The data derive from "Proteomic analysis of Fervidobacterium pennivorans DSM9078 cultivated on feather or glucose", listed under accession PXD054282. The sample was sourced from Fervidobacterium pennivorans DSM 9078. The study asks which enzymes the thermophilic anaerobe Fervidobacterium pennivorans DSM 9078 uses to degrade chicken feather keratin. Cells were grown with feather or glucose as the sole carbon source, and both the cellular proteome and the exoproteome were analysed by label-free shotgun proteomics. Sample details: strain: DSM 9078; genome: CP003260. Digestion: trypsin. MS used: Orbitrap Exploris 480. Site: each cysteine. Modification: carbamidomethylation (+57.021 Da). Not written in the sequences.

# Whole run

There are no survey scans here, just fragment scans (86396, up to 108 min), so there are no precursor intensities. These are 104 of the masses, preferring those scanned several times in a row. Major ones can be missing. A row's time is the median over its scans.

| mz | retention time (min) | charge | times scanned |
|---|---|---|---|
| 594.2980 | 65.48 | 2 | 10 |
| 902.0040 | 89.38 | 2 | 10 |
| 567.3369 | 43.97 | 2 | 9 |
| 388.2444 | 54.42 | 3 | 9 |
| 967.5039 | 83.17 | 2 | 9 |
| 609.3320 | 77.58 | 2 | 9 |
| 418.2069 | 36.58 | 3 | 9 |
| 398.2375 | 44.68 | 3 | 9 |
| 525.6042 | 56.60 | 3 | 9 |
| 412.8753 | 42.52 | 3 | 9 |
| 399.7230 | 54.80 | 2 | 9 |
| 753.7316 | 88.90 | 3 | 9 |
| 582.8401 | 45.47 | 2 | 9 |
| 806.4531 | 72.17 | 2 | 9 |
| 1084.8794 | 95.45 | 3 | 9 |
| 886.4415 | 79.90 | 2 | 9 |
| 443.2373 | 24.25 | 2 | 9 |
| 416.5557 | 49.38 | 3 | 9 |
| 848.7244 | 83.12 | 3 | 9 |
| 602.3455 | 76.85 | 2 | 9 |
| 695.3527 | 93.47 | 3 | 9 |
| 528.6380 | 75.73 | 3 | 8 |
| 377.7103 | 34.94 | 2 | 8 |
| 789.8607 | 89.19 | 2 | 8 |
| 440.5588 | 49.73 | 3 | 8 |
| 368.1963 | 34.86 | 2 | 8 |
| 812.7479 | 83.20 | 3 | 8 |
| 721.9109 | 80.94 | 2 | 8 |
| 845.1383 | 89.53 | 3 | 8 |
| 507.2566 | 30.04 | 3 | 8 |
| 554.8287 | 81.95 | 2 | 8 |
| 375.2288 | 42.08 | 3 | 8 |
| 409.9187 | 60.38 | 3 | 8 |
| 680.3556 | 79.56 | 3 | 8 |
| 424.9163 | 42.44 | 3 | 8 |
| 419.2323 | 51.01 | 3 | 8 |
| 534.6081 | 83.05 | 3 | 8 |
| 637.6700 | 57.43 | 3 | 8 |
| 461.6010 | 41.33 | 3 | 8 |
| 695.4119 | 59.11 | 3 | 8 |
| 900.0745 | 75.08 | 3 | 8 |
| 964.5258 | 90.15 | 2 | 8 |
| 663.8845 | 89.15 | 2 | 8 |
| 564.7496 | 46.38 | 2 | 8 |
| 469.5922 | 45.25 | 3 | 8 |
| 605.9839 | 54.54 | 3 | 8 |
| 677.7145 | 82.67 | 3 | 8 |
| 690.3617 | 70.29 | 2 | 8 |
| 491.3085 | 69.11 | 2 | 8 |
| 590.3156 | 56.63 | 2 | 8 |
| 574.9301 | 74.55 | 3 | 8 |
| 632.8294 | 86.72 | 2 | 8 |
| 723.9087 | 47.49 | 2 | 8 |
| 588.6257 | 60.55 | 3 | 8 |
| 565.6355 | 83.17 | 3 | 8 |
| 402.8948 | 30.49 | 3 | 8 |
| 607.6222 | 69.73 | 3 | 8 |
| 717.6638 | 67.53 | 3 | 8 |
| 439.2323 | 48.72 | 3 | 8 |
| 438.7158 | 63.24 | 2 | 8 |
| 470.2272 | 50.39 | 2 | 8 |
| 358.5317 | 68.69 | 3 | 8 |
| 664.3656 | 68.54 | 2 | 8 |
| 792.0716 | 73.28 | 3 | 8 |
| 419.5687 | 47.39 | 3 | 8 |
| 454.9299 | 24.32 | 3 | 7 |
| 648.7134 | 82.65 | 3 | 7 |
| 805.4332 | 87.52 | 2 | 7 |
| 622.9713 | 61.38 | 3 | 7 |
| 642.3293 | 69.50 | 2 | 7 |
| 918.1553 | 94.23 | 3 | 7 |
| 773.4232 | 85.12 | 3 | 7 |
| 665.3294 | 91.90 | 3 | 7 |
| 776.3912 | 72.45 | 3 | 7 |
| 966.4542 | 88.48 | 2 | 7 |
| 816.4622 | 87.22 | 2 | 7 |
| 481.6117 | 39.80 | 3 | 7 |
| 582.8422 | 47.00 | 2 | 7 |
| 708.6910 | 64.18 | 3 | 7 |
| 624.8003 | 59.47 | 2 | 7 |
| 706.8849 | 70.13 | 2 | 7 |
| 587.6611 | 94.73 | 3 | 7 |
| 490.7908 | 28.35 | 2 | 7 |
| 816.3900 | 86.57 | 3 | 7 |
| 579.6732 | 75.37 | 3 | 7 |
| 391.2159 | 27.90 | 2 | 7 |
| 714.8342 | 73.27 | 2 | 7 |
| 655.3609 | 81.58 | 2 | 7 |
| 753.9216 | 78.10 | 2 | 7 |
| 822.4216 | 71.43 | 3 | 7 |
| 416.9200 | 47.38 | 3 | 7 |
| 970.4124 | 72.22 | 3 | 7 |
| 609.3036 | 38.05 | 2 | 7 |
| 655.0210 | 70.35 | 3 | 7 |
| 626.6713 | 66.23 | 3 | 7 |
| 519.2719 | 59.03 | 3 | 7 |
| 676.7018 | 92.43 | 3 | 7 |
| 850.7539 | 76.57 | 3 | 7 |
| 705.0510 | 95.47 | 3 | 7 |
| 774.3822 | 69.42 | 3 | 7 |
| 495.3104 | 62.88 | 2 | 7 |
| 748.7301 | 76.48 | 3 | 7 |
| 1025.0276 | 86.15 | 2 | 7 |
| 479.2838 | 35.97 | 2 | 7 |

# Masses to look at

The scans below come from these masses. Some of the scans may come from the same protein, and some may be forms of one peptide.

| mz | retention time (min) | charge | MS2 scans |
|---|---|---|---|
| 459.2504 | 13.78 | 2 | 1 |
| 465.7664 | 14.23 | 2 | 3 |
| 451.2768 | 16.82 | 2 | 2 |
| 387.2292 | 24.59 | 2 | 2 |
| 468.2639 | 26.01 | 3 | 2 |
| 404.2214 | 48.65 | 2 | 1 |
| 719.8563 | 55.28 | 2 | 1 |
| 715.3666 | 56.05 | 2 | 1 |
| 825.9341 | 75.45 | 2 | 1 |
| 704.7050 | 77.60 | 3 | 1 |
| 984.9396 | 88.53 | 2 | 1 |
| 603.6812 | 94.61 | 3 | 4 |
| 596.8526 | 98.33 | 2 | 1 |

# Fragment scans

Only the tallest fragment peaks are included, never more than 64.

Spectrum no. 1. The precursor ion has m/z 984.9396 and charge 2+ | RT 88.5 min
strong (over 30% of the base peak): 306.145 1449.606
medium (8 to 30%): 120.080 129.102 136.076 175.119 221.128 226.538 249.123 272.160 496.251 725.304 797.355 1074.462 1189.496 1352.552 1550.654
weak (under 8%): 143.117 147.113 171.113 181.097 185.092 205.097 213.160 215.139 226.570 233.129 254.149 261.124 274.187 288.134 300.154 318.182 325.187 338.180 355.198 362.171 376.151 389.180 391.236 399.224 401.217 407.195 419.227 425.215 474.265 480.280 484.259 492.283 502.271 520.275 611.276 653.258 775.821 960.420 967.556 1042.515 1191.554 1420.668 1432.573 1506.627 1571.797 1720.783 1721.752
Best candidate: TFGLTPYDNYWDASYR
Confidence: very high
Source protein: Uncharacterized protein (Ferpe_0976, H9UC43)
Assigned peaks: 175.119 y1 | 338.180 y2 | 425.215 y3 | 496.251 y4 | 611.276 y5 | 797.355 y6 | 960.420 y7 | 1074.462 y8 | 1189.496 y9 | 1352.552 y10 | 1449.606 y11 | 725.304 y11++ | 1550.654 y12 | 775.821 y12++ | 249.123 b2 | 306.145 b3 | 419.227 b4 | 520.275 b5 | 1432.573 y11-NH3 | 288.134 b3-H2O | 401.217 b4-H2O | 502.271 b5-H2O | 221.128 a2 | 391.236 a4 | 492.283 a5 | 143.117 GL-CO internal | 171.113 GL internal | 205.097 FG internal | 215.139 LT internal | 233.129 PY-CO internal | 254.149 GLT-H2O internal | 261.124 PY internal | 272.160 GLT internal | 318.182 FGL internal | 362.171 TPY internal | 376.151 PYD internal | 653.258 PYDNY internal | 120.080 immonium F | 136.076 immonium Y

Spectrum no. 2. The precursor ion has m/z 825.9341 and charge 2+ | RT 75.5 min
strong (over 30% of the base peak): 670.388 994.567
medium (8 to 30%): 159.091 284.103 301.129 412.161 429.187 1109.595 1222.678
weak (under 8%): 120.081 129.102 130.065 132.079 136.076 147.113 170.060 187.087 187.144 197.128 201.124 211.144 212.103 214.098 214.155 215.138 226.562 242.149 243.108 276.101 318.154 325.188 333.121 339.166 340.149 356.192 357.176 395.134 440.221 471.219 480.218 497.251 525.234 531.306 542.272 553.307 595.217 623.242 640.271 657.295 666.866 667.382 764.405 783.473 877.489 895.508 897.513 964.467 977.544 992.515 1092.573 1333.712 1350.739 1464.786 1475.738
Best candidate: WNQIDPNLPARDIV
Confidence: very high
Source protein: Phosphate-binding protein (Ferpe_1794, H9UEA4)
Assigned peaks: 670.388 y6 | 783.473 y7 | 897.513 y8 | 994.567 y9 | 1109.595 y10 | 1222.678 y11 | 1350.739 y12 | 1464.786 y13 | 301.129 b2 | 429.187 b3 | 542.272 b4 | 657.295 b5 | 977.544 y9-NH3 | 1092.573 y10-NH3 | 1333.712 y12-NH3 | 666.866 y12-H2O++ | 284.103 b2-NH3 | 412.161 b3-NH3 | 640.271 b5-NH3 | 211.144 LP internal | 212.103 PN internal | 214.155 QI-CO internal | 242.149 QI internal | 243.108 NQ internal | 325.188 PNL internal | 356.192 NQI internal | 357.176 QID internal | 471.219 NQID internal | 553.307 PARDI internal | 159.091 immonium W

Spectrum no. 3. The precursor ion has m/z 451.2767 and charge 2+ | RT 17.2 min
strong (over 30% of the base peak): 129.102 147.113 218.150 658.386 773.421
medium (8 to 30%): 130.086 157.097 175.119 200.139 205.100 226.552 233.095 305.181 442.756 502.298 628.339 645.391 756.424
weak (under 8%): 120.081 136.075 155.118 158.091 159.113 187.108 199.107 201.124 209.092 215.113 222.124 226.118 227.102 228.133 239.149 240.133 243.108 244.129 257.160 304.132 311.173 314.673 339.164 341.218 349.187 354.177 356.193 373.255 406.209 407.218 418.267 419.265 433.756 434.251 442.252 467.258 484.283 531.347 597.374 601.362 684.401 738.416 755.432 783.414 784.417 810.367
Best candidate: KQNILSAK
Confidence: very high
Source protein: Phosphate-binding protein (Ferpe_1794, H9UEA4)
Assigned peaks: 147.113 y1 | 218.150 y2 | 305.181 y3 | 418.267 y4 | 531.347 y5 | 645.391 y6 | 257.160 b2 | 484.283 b4 | 597.374 b5 | 684.401 b6 | 755.432 b7 | 129.102 y1-H2O | 130.086 y1-NH3 | 200.139 y2-H2O | 201.124 y2-NH3 | 756.424 y7-NH3 | 239.149 b2-H2O | 240.133 b2-NH3 | 354.177 b3-NH3 | 467.258 b4-NH3 | 738.416 b7-NH3 | 442.756 precursor-NH3++ | 341.218 NIL internal | 356.193 QNI internal

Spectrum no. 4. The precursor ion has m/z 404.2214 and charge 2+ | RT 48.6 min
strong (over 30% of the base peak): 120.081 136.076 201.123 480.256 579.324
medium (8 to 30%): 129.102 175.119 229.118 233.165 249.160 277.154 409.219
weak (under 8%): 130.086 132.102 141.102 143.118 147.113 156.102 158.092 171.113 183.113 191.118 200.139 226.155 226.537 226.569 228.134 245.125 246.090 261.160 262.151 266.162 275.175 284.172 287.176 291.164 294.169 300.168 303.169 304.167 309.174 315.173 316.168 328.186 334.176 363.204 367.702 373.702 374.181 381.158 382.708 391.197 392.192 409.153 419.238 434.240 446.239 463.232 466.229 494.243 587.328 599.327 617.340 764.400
Best candidate: DIVAFSR
Confidence: very high
Source protein: Phosphate-binding protein (Ferpe_1794, H9UEA4)
Assigned peaks: 175.119 y1 | 262.151 y2 | 409.219 y3 | 480.256 y4 | 579.324 y5 | 229.118 b2 | 328.186 b3 | 158.092 y1-NH3 | 245.125 y2-NH3 | 392.192 y3-NH3 | 463.232 y4-NH3 | 201.123 a2 | 143.118 VA-CO internal | 171.113 VA internal | 120.081 immonium F

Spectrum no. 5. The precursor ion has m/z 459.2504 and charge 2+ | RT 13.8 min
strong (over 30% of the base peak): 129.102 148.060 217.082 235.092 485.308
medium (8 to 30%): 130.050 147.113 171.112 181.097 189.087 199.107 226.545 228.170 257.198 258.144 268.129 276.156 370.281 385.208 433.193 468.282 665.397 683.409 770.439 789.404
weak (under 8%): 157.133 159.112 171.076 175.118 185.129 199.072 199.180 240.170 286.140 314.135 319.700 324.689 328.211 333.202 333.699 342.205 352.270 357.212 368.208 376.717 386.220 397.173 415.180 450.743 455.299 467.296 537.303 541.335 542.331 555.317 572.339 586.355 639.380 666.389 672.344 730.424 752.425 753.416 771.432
Best candidate: EKVLGDEK
Confidence: high
Source protein: Phosphate-binding protein (Ferpe_1794, H9UEA4)
Assigned peaks: 147.113 y1 | 276.156 y2 | 258.144 b2 | 357.212 b3 | 129.102 y1-H2O | 770.439 y7-H2O | 771.432 y7-NH3 | 386.220 y7-NH3++ | 450.743 precursor-NH3++

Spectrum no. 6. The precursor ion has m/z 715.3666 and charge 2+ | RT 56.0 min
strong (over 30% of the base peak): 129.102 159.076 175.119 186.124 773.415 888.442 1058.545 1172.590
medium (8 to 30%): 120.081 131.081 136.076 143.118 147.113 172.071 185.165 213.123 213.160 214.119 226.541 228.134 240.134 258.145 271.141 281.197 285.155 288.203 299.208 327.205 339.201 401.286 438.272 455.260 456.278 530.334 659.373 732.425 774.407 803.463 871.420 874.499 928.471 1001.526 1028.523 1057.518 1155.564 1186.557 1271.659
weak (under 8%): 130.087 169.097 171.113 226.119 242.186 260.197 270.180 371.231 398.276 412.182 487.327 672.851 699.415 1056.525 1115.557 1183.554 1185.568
Best candidate: SAVNGIDNEELLR
Confidence: very high
Source protein: Uncharacterized protein (Ferpe_0976, H9UC43)
Assigned peaks: 175.119 y1 | 288.203 y2 | 401.286 y3 | 530.334 y4 | 659.373 y5 | 773.415 y6 | 888.442 y7 | 1001.526 y8 | 1058.545 y9 | 1172.590 y10 | 1271.659 y11 | 159.076 b2 | 258.145 b3 | 871.420 y7-NH3 | 1155.564 y10-NH3 | 240.134 b3-H2O | 412.182 b5-NH3 | 131.081 a2 | 143.118 AV-CO internal | 171.113 AV internal | 172.071 NG internal | 186.124 VN-CO internal | 214.119 VN internal | 271.141 VNG internal | 285.155 AVN internal

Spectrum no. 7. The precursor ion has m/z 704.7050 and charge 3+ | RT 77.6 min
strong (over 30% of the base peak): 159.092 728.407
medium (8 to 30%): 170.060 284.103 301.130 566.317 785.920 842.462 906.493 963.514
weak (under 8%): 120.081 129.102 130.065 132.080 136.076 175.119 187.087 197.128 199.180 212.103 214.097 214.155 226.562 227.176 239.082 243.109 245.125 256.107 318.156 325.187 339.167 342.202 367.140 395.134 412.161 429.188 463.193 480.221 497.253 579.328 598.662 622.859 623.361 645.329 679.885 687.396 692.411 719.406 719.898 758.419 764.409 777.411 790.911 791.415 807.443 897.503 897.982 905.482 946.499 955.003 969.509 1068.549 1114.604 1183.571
Best candidate: WNQIDPNLPARDIVAFSR
Confidence: very high
Source protein: Phosphate-binding protein (Ferpe_1794, H9UEA4)
Assigned peaks: 175.119 y1 | 579.328 y5 | 692.411 y6 | 807.443 y7 | 566.317 y10++ | 622.859 y11++ | 679.885 y12++ | 728.407 y13++ | 785.920 y14++ | 842.462 y15++ | 906.493 y16++ | 963.514 y17++ | 301.130 b2 | 429.188 b3 | 245.125 y2-NH3 | 1114.604 y10-NH3 | 719.406 y13-H2O++ | 719.898 y13-NH3++ | 777.411 y14-NH3++ | 897.982 y16-NH3++ | 955.003 y17-NH3++ | 284.103 b2-NH3 | 412.161 b3-NH3 | 212.103 PN internal | 243.109 NQ internal | 325.187 PNL internal | 120.081 immonium F | 159.092 immonium W | 623.361 y11++ isotope
Apparently also in the isolation window: IIDYFINENLR (2+, m/z 705.38): 227.176 b2 | 342.202 b3 | 645.329 y5 | 758.419 y6 | 905.482 y7 | 1068.549 y8 | 1183.571 y9

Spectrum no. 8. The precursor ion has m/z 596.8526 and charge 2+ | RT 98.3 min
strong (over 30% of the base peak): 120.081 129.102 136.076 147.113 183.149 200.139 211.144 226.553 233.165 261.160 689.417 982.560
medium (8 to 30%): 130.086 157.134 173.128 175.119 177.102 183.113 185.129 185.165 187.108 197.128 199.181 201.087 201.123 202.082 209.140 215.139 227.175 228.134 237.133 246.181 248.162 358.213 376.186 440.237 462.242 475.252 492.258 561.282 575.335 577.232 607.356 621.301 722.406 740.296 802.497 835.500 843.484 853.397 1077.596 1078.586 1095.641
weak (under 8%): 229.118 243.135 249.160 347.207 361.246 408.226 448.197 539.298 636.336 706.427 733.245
Best candidate: PLFIFIDVTK
Confidence: very high
Source protein: Phosphate-binding protein (Ferpe_1794, H9UEA4)
Assigned peaks: 147.113 y1 | 248.162 y2 | 575.335 y5 | 722.406 y6 | 835.500 y7 | 982.560 y8 | 1095.641 y9 | 211.144 b2 | 358.213 b3 | 129.102 y1-H2O | 130.086 y1-NH3 | 183.149 a2 | 376.186 FID internal | 408.226 FIF internal | 475.252 FIDV internal | 120.081 immonium F

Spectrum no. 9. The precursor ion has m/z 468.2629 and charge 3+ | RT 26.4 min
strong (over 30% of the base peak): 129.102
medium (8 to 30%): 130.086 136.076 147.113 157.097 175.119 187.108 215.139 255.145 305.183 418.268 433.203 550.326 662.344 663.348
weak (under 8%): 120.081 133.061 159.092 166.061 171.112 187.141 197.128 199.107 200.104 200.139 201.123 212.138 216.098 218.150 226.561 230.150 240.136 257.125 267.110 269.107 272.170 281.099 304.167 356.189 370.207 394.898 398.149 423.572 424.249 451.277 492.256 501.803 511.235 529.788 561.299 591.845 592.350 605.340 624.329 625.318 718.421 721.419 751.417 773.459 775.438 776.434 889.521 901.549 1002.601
Relative to scan 3, the neutral mass is about 501.23 Da heavier. Shared peaks include that scan's y1, y2, y3 and y4.
Best candidate: GVM(ox)PTKQNILSAK
Confidence: very high
Source protein: Phosphate-binding protein (Ferpe_1794, H9UEA4)
Assigned peaks: 147.113 y1 | 218.150 y2 | 305.183 y3 | 418.268 y4 | 773.459 y7 | 901.549 y8 | 451.277 y8++ | 1002.601 y9 | 501.803 y9++ | 550.326 y10++ | 157.097 b2 | 130.086 y1-NH3 | 200.139 y2-H2O | 201.123 y2-NH3 | 240.136 b3-CH4SO | 129.102 a2 | 171.112 PT-CO internal | 199.107 PT internal | 212.138 TK-H2O internal | 230.150 TK internal

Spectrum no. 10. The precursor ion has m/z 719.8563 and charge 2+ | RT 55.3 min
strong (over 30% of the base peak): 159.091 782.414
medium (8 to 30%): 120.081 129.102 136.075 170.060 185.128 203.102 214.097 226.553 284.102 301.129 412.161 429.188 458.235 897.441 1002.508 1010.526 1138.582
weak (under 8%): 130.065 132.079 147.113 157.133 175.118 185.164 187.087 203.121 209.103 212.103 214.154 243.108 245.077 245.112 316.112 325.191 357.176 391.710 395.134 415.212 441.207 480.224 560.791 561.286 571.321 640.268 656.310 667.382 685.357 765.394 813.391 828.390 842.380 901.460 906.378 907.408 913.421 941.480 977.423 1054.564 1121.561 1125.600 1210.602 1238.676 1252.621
Against scan 2, the neutral mass is about 212.16 Da lighter. Recurring here: scan 2's b2 and b3. Shifted by that mass: scan 2's y6 to 458.235 (y4 here), y7 to 571.321 (y5 here), y8 to 685.357 (y6 here), y9 to 782.414 (y7 here), y10 to 897.441 (y8 here).
Best candidate: WNQIDPNLPARD
Confidence: very high
Source protein: Phosphate-binding protein (Ferpe_1794, H9UEA4)
Assigned peaks: 458.235 y4 | 571.321 y5 | 685.357 y6 | 782.414 y7 | 391.710 y7++ | 897.441 y8 | 1010.526 y9 | 1138.582 y10 | 1252.621 y11 | 301.129 b2 | 429.188 b3 | 441.207 y4-NH3 | 765.394 y7-NH3 | 1121.561 y10-NH3 | 560.791 y10-H2O++ | 561.286 y10-NH3++ | 284.102 b2-NH3 | 412.161 b3-NH3 | 640.268 b5-NH3 | 212.103 PN internal | 243.108 NQ internal | 357.176 QID internal | 159.091 immonium W

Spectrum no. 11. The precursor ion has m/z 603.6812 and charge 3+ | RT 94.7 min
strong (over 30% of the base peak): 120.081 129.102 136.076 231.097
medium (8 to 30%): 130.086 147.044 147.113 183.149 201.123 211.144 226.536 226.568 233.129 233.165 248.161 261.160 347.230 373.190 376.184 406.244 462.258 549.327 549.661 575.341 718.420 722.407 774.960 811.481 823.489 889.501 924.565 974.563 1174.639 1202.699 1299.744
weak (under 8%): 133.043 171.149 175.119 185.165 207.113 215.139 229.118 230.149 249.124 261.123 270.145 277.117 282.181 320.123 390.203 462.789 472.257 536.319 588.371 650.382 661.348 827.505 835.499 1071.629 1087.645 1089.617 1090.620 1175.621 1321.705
Relative to scan 8, the neutral mass is about 616.33 Da heavier. Recurring here: scan 8's y1, y2, y5, y6 and y7.
Best candidate: YPLSRPLFIFIDVTK
Confidence: very high
Source protein: Phosphate-binding protein (Ferpe_1794, H9UEA4)
Assigned peaks: 147.113 y1 | 248.161 y2 | 347.230 y3 | 462.258 y4 | 575.341 y5 | 722.407 y6 | 835.499 y7 | 718.420 y12++ | 774.960 y13++ | 823.489 y14++ | 549.327 y14+++ | 261.123 b2 | 129.102 y1-H2O | 130.086 y1-NH3 | 230.149 y2-H2O | 233.129 a2 | 183.149 PL-CO internal | 201.123 LS internal | 211.144 PL internal | 229.118 ID internal | 120.081 immonium F | 136.076 immonium Y | 549.661 y14+++ isotope
Apparently also in the isolation window: LFEVFGDISDVAEKIK (3+, m/z 603.99): 261.160 b2 | 390.203 b3 | 588.371 y5 | 889.501 y8 | 1174.639 y11 | 1321.705 y12

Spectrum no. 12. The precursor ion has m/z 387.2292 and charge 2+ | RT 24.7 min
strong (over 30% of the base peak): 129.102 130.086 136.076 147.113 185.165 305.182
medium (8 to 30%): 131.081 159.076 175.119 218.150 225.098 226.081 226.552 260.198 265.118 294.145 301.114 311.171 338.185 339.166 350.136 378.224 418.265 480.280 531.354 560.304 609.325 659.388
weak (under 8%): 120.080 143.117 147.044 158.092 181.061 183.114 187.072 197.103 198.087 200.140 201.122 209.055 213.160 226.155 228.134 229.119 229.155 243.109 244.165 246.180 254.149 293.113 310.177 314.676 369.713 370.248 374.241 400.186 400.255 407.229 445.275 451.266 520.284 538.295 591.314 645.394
Against scan 3, the neutral mass is about 128.10 Da lighter. Recurring here: scan 3's y1, y2, y3, y4, y5 and y6.
Best candidate: QNILSAK
Confidence: very high
Source protein: Phosphate-binding protein (Ferpe_1794, H9UEA4)
Assigned peaks: 147.113 y1 | 218.150 y2 | 305.182 y3 | 418.265 y4 | 531.354 y5 | 645.394 y6 | 243.109 b2 | 129.102 y1-H2O | 130.086 y1-NH3 | 200.140 y2-H2O | 201.122 y2-NH3 | 400.255 y4-H2O | 225.098 b2-H2O | 226.081 b2-NH3 | 338.185 b3-H2O | 339.166 b3-NH3 | 451.266 b4-H2O | 538.295 b5-H2O | 378.224 precursor-H2O++

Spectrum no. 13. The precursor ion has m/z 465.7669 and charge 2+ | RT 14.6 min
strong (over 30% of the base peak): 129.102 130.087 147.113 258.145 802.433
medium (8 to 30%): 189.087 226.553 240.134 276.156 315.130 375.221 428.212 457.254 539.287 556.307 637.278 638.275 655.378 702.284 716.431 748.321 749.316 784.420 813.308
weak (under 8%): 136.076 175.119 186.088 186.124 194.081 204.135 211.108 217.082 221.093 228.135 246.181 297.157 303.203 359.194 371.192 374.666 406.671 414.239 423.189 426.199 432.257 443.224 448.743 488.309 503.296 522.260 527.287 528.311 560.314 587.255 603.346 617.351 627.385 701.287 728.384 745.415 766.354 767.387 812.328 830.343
Best candidate: KGQELVEK
Confidence: very high
Source protein: Phosphate-binding protein (Ferpe_1794, H9UEA4)
Assigned peaks: 147.113 y1 | 276.156 y2 | 375.221 y3 | 488.309 y4 | 617.351 y5 | 745.415 y6 | 802.433 y7 | 186.124 b2 | 443.224 b4 | 556.307 b5 | 655.378 b6 | 784.420 b7 | 129.102 y1-H2O | 130.087 y1-NH3 | 258.145 y2-H2O | 728.384 y6-NH3 | 297.157 b3-NH3 | 426.199 b4-NH3 | 539.287 b5-NH3 | 528.311 a5 | 627.385 a6 | 457.254 precursor-NH3++ | 186.088 GQ internal | 315.130 GQE internal | 371.192 QEL internal | 428.212 GQEL internal

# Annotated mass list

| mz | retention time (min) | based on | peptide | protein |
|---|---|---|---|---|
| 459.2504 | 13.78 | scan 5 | EKVLGDEK | Phosphate-binding protein (H9UEA4) |
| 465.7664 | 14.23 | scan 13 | KGQELVEK | Phosphate-binding protein (H9UEA4) |
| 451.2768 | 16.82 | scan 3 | KQNILSAK | Phosphate-binding protein (H9UEA4) |
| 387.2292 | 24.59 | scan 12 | QNILSAK | Phosphate-binding protein (H9UEA4) |
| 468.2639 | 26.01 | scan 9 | GVM(ox)PTKQNILSAK | Phosphate-binding protein (H9UEA4) |
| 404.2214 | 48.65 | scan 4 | DIVAFSR | Phosphate-binding protein (H9UEA4) |
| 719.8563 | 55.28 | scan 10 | WNQIDPNLPARD | Phosphate-binding protein (H9UEA4) |
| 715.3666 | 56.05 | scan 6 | SAVNGIDNEELLR | Uncharacterized protein (H9UC43) |
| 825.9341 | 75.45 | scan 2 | WNQIDPNLPARDIV | Phosphate-binding protein (H9UEA4) |
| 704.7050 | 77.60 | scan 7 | WNQIDPNLPARDIVAFSR | Phosphate-binding protein (H9UEA4) |
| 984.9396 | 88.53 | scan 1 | TFGLTPYDNYWDASYR | Uncharacterized protein (H9UC43) |
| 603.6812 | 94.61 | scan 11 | YPLSRPLFIFIDVTK | Phosphate-binding protein (H9UEA4) |
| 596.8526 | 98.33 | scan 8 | PLFIFIDVTK | Phosphate-binding protein (H9UEA4) |

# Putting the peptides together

- Scans 1 and 6: 2 peptides of Uncharacterized protein (Ferpe_0976, H9UC43). These scans cover residues 60-72 and 76-91 of its 131 residues.
- Scans 2, 3, 4, 5, 7, 8, 9, 10, 11, 12 and 13: 11 peptides of Phosphate-binding protein (Ferpe_1794, H9UEA4). These scans cover residues 133-150, 162-169, 213-240 and 259-266 of its 275 residues.